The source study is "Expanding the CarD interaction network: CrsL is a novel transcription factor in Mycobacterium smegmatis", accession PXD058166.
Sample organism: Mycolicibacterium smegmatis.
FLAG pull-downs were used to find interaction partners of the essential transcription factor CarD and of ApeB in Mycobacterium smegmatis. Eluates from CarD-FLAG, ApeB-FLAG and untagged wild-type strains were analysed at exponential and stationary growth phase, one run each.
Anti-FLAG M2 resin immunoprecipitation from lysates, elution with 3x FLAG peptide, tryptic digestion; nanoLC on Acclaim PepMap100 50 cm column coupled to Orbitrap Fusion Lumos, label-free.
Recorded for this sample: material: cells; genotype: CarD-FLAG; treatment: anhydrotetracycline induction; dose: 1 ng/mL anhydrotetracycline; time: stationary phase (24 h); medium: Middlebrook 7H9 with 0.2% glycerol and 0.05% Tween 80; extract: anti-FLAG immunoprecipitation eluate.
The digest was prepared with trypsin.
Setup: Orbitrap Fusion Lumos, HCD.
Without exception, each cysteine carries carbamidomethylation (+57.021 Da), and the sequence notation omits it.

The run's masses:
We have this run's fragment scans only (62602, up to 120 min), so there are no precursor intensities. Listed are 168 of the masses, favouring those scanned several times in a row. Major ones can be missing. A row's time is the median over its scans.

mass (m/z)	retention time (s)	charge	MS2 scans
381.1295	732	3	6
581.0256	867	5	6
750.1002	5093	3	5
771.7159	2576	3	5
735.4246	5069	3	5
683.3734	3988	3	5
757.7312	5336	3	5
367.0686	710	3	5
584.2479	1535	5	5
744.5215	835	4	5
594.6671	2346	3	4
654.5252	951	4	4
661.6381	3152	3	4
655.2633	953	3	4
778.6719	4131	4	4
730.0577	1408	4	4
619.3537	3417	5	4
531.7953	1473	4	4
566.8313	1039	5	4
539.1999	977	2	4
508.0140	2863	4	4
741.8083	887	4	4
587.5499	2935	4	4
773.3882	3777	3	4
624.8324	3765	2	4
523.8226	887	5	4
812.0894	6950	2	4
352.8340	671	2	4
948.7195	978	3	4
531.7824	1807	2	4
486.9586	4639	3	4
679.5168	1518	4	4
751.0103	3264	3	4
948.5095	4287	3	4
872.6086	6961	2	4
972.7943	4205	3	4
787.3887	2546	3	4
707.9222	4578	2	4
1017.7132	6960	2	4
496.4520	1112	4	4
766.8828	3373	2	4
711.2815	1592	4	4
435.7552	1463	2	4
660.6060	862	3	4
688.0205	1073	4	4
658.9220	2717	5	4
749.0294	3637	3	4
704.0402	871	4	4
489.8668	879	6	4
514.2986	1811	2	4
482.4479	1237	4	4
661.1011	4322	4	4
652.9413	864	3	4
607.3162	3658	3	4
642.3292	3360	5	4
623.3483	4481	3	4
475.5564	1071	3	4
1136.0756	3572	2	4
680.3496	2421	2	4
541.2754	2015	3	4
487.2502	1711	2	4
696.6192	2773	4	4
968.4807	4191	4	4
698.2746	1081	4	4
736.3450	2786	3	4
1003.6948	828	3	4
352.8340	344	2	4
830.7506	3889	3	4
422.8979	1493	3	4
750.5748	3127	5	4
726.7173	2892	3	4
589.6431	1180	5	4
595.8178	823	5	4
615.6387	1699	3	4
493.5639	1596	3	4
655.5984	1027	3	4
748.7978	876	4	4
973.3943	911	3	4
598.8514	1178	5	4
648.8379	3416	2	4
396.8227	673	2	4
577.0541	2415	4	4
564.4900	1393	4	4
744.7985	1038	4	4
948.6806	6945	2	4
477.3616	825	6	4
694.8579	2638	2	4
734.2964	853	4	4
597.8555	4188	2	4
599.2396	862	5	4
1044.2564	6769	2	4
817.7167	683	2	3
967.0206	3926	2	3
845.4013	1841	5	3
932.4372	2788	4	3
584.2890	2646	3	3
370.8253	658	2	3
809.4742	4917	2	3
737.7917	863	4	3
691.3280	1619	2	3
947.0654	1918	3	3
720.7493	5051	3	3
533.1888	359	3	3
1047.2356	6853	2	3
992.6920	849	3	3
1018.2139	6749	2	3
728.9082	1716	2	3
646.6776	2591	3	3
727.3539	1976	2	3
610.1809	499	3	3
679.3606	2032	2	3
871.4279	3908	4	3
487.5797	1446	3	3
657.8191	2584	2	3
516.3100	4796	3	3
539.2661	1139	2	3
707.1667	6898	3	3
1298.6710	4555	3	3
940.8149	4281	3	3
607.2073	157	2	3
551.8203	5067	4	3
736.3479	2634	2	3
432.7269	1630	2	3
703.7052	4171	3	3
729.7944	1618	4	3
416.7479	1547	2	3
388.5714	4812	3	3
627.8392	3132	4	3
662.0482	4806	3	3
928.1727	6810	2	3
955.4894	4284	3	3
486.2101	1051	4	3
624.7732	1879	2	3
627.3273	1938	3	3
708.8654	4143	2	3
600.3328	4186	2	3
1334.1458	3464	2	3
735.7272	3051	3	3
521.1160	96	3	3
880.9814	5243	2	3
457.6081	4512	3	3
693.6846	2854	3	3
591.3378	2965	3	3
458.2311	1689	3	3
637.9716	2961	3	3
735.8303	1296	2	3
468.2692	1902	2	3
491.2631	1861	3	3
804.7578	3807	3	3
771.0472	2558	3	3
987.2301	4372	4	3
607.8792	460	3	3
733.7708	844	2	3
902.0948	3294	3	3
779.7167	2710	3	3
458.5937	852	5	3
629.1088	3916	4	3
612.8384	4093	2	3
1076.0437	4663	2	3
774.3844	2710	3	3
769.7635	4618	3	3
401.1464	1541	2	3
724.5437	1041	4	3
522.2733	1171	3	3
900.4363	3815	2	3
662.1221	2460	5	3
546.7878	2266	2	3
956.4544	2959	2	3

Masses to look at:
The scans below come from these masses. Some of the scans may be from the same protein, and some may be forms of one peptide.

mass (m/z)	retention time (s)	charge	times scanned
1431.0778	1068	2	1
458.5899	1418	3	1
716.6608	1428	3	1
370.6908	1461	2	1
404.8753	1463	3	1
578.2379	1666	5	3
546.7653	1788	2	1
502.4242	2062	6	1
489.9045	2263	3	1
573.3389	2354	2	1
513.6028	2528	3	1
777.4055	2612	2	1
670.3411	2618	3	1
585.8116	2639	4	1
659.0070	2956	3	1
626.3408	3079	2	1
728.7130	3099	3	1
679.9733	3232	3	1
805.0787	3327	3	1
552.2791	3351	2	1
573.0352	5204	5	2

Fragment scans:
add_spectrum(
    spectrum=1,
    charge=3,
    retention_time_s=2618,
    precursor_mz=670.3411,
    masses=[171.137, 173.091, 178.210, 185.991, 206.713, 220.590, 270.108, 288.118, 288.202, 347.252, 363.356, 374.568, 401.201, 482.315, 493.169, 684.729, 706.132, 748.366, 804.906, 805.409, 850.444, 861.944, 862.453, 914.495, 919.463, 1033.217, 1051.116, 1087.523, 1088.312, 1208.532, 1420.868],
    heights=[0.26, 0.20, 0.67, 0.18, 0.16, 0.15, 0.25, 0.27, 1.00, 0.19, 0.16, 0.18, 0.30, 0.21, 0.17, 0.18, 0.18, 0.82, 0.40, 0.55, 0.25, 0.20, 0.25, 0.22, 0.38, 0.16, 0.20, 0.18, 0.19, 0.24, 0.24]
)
Candidates, best first:
1. ATDLINRYPDNGYLDLR | fairly confident, 90%
Source protein: Aromatic amino acid aminotransferase (pat, A0R5X8)
Marked peaks: 288.202 is y_2 | 850.444 is y_7 | 748.366 is y_12^2 | 804.906 is y_13^2 | 173.091 is b_2 | 288.118 is b_3 | 401.201 is b_4 | 270.108 is b_3-H2O | 805.409 is y_13^2 M+1

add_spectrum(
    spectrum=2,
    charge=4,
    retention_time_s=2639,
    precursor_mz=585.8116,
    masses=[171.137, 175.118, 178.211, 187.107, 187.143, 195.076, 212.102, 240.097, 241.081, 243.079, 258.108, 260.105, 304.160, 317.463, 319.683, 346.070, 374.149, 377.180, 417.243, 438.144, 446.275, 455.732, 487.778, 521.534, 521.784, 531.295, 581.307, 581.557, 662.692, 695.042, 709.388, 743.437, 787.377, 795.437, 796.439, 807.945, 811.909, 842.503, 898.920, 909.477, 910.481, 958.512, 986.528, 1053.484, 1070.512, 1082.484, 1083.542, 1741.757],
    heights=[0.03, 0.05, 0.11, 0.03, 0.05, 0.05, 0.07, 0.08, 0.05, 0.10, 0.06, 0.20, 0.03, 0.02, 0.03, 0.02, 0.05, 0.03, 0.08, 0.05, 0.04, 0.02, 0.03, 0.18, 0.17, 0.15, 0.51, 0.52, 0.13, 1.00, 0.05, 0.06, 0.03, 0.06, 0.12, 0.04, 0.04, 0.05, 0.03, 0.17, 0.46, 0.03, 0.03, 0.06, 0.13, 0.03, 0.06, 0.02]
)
Candidates, best first:
1. QEPSERPVGWLSGSCLLLRR | fairly confident, 90%
Source protein: dTDP-RHA:A-D-GlcNAc-diphosphoryl polyprenol-A-3-L-rhamnosyl transferase wbbL1 (wbbL1, I7F9K4)
Marked peaks: 175.118 is y_1 | 487.778 is y_8^2 | 531.295 is y_9^2 | 709.388 is y_12^2 | 662.692 is y_17^3 | 695.042 is y_18^3 | 521.534 is y_18^4 | 258.108 is b_2 | 240.097 is b_2-H2O | 241.081 is b_2-NH3 | 581.307 is prec-H2O^4 | 581.557 is prec-NH3^4 | 521.784 is y_18^4 M+1
Probably co-isolated: VCNYVSWIK, charge 2, m/z 584.79; its peaks: 260.105 is b_2 | 374.149 is b_3 | 446.275 is y_3 | 795.437 is y_6 | 909.477 is y_7

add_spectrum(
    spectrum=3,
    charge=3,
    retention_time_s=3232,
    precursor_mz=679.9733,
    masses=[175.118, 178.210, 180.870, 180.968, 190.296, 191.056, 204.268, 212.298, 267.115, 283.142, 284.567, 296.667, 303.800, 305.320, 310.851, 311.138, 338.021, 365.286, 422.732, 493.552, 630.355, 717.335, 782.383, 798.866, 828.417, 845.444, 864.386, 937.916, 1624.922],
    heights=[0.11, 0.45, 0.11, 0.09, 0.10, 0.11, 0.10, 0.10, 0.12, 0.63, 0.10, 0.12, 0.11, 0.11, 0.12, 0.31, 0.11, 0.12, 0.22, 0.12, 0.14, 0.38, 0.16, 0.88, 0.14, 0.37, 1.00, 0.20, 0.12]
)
Candidates, best first:
1. YFMYMEDVDLGDRLDR | fairly confident, 90%
Source protein: dTDP-RHA:A-D-GlcNAc-diphosphoryl polyprenol-A-3-L-rhamnosyl transferase wbbL1 (wbbL1, I7F9K4)
Marked peaks: 175.118 is y_1 | 422.732 is y_7^2 | 717.335 is y_12^2 | 798.866 is y_13^2 | 864.386 is y_14^2 | 937.916 is y_15^2 | 311.138 is b_2 | 283.142 is a_2

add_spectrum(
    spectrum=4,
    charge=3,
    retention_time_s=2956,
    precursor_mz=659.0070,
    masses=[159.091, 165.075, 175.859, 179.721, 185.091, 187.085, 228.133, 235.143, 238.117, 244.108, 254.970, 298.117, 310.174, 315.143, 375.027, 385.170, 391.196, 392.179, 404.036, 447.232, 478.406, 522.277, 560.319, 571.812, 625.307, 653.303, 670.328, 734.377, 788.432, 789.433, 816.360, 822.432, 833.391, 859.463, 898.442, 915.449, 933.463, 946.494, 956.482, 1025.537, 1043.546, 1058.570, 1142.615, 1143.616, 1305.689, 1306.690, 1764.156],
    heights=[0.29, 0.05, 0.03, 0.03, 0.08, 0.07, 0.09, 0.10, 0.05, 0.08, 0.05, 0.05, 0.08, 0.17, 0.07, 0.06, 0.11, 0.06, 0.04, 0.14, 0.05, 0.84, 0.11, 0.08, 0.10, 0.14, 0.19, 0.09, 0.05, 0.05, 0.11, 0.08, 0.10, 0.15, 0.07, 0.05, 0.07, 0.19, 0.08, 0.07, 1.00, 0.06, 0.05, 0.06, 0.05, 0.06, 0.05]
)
Candidates, best first:
1. AGWQNIYVPSAEVLHYK | confident, 99%
Source protein: dTDP-RHA:A-D-GlcNAc-diphosphoryl polyprenol-A-3-L-rhamnosyl transferase wbbL1 (wbbL1, I7F9K4)
Marked peaks: 310.174 is y_2 | 447.232 is y_3 | 560.319 is y_4 | 788.432 is y_6 | 859.463 is y_7 | 946.494 is y_8 | 1043.546 is y_9 | 522.277 is y_9^2 | 1142.615 is y_10 | 571.812 is y_10^2 | 315.143 is b_3 | 670.328 is b_6 | 833.391 is b_7 | 1025.537 is y_9-H2O | 653.303 is b_6-NH3 | 816.360 is b_7-NH3 | 185.091 is int. PS | 228.133 is int. NI | 244.108 is int. GW | 385.170 is int. PSAE | 391.196 is int. NIY | 159.091 is immonium W | 1143.616 is y_10 M+1

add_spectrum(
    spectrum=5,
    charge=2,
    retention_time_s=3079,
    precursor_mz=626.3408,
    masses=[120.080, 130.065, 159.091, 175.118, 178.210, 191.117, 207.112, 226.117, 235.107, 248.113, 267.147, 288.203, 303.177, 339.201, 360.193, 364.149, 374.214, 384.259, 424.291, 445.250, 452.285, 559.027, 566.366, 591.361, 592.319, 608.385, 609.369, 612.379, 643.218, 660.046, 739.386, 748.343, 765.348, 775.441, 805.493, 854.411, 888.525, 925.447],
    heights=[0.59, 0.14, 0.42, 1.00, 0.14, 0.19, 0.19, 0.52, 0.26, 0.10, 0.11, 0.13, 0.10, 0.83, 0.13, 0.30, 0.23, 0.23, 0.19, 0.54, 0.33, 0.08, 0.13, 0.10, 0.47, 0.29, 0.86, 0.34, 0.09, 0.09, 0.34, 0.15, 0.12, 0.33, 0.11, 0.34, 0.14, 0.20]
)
Candidates, best first:
1. SFEIYPLQVR | fairly confident, 85%
2. anything else | doubtful, 15%
Source protein: Aromatic amino acid aminotransferase (pat, A0R5X8)
Marked peaks: 175.118 is y_1 | 612.379 is y_5 | 775.441 is y_6 | 888.525 is y_7 | 235.107 is b_2 | 364.149 is b_3 | 207.112 is a_2 | 339.201 is int. PLQ | 120.080 is immonium F
Probably co-isolated: QHPEVSSWADFFAAQR, charge 3, m/z 625.96; its peaks: 303.177 is y_2 | 374.214 is y_3 | 445.250 is y_4 | 592.319 is y_5 | 739.386 is y_6 | 765.348 is b_7 | 854.411 is y_7 | 925.447 is y_8

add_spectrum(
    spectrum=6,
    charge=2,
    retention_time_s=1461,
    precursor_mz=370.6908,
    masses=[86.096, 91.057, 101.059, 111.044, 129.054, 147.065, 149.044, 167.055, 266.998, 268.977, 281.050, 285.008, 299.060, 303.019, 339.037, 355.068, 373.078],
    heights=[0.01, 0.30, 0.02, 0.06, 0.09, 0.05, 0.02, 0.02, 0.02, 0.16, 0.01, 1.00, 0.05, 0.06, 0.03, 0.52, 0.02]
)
Candidates, best first:
1. M(ox)GLHAVP | doubtful, 35%
2. anything else | leaning, 65%
Source protein: Acyl-CoA dehydrogenase (MSMEG_0108, A0QNN6), if the peptide is right
Marked peaks: 86.096 is immonium L/I

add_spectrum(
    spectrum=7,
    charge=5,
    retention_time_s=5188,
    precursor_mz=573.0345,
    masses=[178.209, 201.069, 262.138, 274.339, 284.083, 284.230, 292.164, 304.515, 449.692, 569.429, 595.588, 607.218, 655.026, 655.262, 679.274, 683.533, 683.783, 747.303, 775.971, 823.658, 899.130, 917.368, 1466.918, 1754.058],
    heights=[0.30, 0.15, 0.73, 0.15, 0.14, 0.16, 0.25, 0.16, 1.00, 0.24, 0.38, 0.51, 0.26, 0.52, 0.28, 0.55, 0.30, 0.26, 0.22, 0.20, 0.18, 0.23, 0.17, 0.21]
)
Candidates, best first: not identified

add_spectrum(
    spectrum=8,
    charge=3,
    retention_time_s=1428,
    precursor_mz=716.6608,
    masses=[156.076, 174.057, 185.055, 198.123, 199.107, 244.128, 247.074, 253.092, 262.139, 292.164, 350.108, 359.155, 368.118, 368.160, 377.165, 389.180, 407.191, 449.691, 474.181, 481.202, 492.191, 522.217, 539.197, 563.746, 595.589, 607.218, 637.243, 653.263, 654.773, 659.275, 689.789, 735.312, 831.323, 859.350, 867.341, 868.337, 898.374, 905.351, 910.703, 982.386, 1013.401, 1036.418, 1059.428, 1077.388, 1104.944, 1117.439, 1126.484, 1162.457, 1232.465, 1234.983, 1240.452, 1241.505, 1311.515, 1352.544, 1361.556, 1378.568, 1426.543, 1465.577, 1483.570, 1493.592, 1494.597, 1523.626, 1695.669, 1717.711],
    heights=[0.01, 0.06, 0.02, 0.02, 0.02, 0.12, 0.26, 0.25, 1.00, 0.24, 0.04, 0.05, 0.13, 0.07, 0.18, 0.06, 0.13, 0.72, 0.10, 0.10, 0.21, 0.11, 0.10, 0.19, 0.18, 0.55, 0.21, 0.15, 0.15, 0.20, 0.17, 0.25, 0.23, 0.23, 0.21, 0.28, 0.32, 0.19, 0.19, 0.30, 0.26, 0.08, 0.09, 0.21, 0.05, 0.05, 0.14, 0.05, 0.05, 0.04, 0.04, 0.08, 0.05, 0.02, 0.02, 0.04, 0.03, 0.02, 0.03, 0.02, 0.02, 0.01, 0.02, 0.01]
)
Candidates, best first: unassigned

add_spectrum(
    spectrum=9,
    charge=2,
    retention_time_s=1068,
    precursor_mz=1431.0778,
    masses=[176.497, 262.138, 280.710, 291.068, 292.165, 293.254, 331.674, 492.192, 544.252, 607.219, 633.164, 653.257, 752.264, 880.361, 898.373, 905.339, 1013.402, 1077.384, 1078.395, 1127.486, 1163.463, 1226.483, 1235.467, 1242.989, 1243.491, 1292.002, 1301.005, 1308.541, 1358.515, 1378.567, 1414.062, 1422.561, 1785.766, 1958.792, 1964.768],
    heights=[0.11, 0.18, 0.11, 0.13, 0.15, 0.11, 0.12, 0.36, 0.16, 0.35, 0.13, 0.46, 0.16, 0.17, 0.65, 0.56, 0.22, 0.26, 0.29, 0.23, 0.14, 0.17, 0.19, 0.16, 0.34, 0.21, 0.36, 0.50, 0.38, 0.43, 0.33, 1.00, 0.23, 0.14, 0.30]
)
Candidates, best first: none found

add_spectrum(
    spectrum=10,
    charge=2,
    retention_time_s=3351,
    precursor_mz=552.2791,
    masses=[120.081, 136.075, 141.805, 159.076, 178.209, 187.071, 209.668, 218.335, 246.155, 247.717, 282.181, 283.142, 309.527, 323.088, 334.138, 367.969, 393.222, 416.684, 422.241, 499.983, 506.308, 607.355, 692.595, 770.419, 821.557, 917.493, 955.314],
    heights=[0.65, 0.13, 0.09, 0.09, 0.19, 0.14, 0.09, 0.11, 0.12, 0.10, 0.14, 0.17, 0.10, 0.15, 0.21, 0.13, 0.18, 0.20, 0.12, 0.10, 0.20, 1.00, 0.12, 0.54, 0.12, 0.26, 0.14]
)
Candidates, best first:
1. ADFYTLFAR | confident, 99%
Source protein: Acyl-CoA dehydrogenase (MSMEG_0108, A0QNN6)
Marked peaks: 246.155 is y_2 | 393.222 is y_3 | 506.308 is y_4 | 607.355 is y_5 | 770.419 is y_6 | 917.493 is y_7 | 187.071 is b_2 | 334.138 is b_3 | 159.076 is a_2 | 120.081 is immonium F | 136.075 is immonium Y

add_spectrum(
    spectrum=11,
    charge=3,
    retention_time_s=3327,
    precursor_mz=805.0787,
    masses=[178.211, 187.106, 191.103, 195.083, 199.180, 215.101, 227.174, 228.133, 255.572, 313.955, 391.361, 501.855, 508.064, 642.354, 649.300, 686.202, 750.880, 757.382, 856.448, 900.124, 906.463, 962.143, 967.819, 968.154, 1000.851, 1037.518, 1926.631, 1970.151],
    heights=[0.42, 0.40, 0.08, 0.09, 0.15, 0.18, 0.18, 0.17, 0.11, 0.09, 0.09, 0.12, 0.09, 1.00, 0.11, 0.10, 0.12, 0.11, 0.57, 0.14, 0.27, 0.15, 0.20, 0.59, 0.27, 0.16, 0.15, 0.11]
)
Candidates, best first:
1. LIFVCNPNNPTSTVVDPGELAR | tentative, 60%
2. anything else | tentative, 40%
Source protein: Aromatic amino acid aminotransferase (pat, A0R5X8), if the peptide is right
Marked peaks: 642.354 is y_6 | 757.382 is y_7 | 856.448 is y_8 | 227.174 is b_2 | 199.180 is a_2

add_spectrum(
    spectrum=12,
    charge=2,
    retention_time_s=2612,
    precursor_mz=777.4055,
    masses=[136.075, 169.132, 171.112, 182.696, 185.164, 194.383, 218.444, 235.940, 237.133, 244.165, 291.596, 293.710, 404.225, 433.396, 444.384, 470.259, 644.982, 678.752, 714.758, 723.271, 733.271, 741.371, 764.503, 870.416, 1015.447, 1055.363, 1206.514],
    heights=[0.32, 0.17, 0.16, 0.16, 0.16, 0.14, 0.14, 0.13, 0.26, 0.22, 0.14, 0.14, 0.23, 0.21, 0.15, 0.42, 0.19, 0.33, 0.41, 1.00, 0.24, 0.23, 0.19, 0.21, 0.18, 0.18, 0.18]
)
Candidates, best first: no reliable match

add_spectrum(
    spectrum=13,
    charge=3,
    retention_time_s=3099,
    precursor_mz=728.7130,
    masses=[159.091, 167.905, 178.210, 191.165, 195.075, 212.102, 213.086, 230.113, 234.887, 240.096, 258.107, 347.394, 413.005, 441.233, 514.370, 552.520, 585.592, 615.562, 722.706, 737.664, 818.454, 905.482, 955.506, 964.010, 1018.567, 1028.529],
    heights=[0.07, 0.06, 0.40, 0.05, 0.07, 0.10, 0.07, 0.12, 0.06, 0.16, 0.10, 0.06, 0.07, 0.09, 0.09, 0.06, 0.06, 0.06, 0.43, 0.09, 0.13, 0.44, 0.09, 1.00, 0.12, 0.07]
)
Candidates, best first:
1. QEPSERPVGWLSGSCLLLR | fairly confident, 90%
Source protein: dTDP-RHA:A-D-GlcNAc-diphosphoryl polyprenol-A-3-L-rhamnosyl transferase wbbL1 (wbbL1, I7F9K4)
Marked peaks: 514.370 is y_4 | 818.454 is y_7 | 905.482 is y_8 | 1018.567 is y_9 | 964.010 is y_17^2 | 1028.529 is y_18^2 | 258.107 is b_2 | 955.506 is y_17-NH3^2 | 240.096 is b_2-H2O | 230.113 is a_2 | 722.706 is prec-H2O^3 | 159.091 is immonium W

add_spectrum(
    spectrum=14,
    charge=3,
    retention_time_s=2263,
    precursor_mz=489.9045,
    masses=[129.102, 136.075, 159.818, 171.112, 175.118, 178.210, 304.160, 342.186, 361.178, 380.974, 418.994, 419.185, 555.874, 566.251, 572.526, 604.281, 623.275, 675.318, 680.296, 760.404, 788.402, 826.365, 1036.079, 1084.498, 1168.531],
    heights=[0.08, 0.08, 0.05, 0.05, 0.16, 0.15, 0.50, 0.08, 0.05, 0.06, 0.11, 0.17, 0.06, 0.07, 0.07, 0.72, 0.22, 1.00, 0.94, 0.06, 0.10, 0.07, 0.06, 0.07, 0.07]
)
Candidates, best first:
1. RNAFDAIGGFDER | confident, 99%
Source protein: dTDP-RHA:A-D-GlcNAc-diphosphoryl polyprenol-A-3-L-rhamnosyl transferase wbbL1 (wbbL1, I7F9K4)
Marked peaks: 175.118 is y_1 | 304.160 is y_2 | 419.185 is y_3 | 566.251 is y_4 | 623.275 is y_5 | 680.296 is y_6 | 342.186 is b_3 | 604.281 is b_5 | 675.318 is b_6 | 788.402 is b_7 | 760.404 is a_7 | 171.112 is int. IG

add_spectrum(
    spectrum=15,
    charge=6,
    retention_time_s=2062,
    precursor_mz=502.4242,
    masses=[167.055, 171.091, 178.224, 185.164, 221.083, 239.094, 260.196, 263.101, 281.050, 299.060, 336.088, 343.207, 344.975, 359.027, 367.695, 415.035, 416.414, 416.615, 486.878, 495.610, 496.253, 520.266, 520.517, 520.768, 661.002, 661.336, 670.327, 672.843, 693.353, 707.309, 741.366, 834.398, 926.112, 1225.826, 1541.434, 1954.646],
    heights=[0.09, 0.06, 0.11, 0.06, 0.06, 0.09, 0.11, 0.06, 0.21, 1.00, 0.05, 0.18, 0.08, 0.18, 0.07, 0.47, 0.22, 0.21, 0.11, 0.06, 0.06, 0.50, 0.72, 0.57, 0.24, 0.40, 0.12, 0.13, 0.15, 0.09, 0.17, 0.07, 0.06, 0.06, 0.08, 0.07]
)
Candidates, best first:
1. AGWQNIYVPSAEVLHYKGHSTGRDPAR | tentative, 60%
2. anything else | tentative, 40%
Source protein: dTDP-RHA:A-D-GlcNAc-diphosphoryl polyprenol-A-3-L-rhamnosyl transferase wbbL1 (wbbL1, I7F9K4), if the peptide is right
Marked peaks: 343.207 is y_3 | 672.843 is y_12^2 | 741.366 is y_13^2 | 661.002 is y_18^3 | 693.353 is y_19^3 | 670.327 is b_6 | 661.336 is y_18^3 M+1

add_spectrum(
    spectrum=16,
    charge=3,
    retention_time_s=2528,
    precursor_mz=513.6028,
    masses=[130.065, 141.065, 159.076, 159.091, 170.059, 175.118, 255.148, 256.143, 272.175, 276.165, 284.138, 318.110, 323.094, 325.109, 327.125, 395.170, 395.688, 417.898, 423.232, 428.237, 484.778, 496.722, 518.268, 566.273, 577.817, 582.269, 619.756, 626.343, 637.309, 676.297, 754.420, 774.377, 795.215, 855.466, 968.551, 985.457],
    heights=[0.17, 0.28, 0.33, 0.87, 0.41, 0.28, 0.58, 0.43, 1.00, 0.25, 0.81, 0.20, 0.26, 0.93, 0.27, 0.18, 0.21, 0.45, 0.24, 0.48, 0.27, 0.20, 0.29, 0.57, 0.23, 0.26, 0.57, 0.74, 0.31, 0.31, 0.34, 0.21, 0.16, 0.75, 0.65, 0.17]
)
Candidates, best first:
1. ASEPWITSHLELR | confident, 99%
Source protein: Menaquinone reductase (menJ, A0QRI8)
Marked peaks: 175.118 is y_1 | 754.420 is y_6 | 855.466 is y_7 | 428.237 is y_7^2 | 968.551 is y_8 | 484.778 is y_8^2 | 577.817 is y_9^2 | 626.343 is y_10^2 | 417.898 is y_10^3 | 159.076 is b_2 | 141.065 is b_2-H2O | 159.091 is immonium W

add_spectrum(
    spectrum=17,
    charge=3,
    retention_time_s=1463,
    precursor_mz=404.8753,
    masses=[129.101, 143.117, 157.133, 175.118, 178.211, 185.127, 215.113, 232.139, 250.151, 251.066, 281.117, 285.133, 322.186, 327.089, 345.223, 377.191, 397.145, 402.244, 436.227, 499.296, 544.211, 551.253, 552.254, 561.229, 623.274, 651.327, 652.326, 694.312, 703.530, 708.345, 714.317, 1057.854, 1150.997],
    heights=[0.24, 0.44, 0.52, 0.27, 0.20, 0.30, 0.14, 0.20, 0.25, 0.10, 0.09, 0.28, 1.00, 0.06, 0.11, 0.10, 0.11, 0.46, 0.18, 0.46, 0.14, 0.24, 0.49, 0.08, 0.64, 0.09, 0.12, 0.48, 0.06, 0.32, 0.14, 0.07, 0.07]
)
Candidates, best first:
1. GIFHSGDPGIGR | fairly confident, 90%
Source protein: Glycosyl transferase family 39 (MSMEI_4859, I7FR97)
Marked peaks: 175.118 is y_1 | 232.139 is y_2 | 345.223 is y_3 | 402.244 is y_4 | 499.296 is y_5 | 250.151 is y_5^2 | 714.317 is b_7 | 215.113 is y_2-NH3 | 143.117 is a_2 | 397.145 is int. HSGD

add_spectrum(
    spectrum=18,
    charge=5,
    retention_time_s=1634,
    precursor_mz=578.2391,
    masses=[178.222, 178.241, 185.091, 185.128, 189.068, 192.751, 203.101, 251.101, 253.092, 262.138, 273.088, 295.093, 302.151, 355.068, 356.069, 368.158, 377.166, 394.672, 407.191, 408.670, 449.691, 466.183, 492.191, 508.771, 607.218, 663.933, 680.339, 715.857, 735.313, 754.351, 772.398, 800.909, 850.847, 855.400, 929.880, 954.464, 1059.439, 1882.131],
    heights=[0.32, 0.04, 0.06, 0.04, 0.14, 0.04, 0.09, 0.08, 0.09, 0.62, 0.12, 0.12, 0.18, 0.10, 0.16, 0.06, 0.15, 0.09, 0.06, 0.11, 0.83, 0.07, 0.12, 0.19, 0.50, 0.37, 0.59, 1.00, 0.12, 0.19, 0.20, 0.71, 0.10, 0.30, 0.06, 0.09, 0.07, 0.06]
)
Candidates, best first: not identified

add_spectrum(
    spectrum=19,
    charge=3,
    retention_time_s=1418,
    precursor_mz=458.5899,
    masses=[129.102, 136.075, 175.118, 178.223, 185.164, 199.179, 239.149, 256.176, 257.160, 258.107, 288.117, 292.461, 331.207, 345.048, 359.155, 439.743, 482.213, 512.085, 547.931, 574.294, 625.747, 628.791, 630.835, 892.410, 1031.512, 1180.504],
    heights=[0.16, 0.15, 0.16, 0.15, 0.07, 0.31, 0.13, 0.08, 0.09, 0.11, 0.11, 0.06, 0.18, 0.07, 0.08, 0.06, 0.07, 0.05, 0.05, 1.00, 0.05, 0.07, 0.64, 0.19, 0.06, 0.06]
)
Candidates, best first:
1. IIVRPYGEDGVR | fairly confident, 90%
Source protein: Aromatic amino acid aminotransferase (pat, A0R5X8)
Marked peaks: 175.118 is y_1 | 331.207 is y_3 | 892.410 is y_8 | 574.294 is y_10^2 | 630.835 is y_11^2 | 256.176 is y_2-H2O | 257.160 is y_2-NH3 | 199.179 is a_2 | 136.075 is immonium Y

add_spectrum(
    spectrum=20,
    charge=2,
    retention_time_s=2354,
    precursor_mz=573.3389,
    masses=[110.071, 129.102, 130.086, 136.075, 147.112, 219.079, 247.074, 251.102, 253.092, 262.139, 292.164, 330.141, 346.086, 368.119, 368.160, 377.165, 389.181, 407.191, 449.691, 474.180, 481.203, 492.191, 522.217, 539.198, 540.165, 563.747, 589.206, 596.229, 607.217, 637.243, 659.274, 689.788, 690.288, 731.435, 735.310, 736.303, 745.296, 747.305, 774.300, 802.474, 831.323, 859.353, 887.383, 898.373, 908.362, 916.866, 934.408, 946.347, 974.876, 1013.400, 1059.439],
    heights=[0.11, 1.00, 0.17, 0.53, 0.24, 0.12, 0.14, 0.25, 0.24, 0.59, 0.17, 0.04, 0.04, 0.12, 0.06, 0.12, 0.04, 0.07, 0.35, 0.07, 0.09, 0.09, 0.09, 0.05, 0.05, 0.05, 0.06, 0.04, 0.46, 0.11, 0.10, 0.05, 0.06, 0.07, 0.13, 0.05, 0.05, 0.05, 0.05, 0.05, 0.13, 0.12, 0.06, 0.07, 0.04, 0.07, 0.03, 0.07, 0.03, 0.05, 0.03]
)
Candidates, best first: none found

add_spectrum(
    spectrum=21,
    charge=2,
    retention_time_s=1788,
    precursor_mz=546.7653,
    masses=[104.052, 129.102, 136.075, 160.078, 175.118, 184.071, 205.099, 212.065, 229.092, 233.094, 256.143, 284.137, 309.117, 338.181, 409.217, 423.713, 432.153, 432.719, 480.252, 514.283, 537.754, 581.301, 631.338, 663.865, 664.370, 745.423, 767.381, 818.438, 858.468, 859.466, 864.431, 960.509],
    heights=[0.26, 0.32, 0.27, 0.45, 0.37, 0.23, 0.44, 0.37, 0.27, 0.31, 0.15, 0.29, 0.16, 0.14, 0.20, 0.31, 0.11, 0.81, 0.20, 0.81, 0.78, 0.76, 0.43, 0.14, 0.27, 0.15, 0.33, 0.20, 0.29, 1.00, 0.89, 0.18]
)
Candidates, best first:
1. NNPWTAAYR | confident, 99%
Source protein: dTDP-RHA:A-D-GlcNAc-diphosphoryl polyprenol-A-3-L-rhamnosyl transferase wbbL1 (wbbL1, I7F9K4)
Marked peaks: 175.118 is y_1 | 338.181 is y_2 | 409.217 is y_3 | 480.252 is y_4 | 581.301 is y_5 | 767.381 is y_6 | 864.431 is y_7 | 432.719 is y_7^2 | 229.092 is b_2 | 423.713 is y_7-H2O^2 | 212.065 is b_2-NH3 | 309.117 is b_3-NH3 | 537.754 is prec-H2O^2 | 256.143 is int. PW-CO | 284.137 is int. PW | 136.075 is immonium Y

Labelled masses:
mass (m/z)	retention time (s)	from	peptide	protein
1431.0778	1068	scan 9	unlabelled	-
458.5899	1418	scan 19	IIVRPYGEDGVR	pat
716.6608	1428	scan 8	unlabelled	-
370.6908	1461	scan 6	M(ox)GLHAVP (only a guess)	Acyl-CoA dehydrogenase (A0QNN6), if the peptide is right
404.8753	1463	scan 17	GIFHSGDPGIGR	Glycosyl transferase family 39 (I7FR97)
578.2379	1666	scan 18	unlabelled	-
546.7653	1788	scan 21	NNPWTAAYR	wbbL1
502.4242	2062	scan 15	AGWQNIYVPSAEVLHYKGHSTGRDPAR (uncertain)	wbbL1, if the peptide is right
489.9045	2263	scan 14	RNAFDAIGGFDER	wbbL1
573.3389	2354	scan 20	unlabelled	-
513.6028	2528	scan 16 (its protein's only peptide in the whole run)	ASEPWITSHLELR	menJ (rests on one peptide)
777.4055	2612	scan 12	unlabelled	-
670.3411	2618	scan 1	ATDLINRYPDNGYLDLR	pat
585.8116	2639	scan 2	QEPSERPVGWLSGSCLLLRR	wbbL1
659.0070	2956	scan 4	AGWQNIYVPSAEVLHYK	wbbL1
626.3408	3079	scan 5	SFEIYPLQVR	pat
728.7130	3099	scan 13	QEPSERPVGWLSGSCLLLR	wbbL1
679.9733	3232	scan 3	YFMYMEDVDLGDRLDR	wbbL1
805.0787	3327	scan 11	LIFVCNPNNPTSTVVDPGELAR (uncertain)	pat, if the peptide is right
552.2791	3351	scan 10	ADFYTLFAR	Acyl-CoA dehydrogenase (A0QNN6)
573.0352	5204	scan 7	unlabelled	-

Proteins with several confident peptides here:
- Scans 1, 5 and 19: 3 peptides of Aromatic amino acid aminotransferase (pat, A0R5X8). These scans cover residues 47-63, 107-116 and 317-328 of its 361 residues. Scan 11 may belong here too.
- Scans 2, 3, 4, 13, 14 and 21: 6 peptides of dTDP-RHA:A-D-GlcNAc-diphosphoryl polyprenol-A-3-L-rhamnosyl transferase wbbL1 (wbbL1, I7F9K4). These scans cover residues 156-164 and 168-232 of its 296 residues. Scan 15 may belong here too.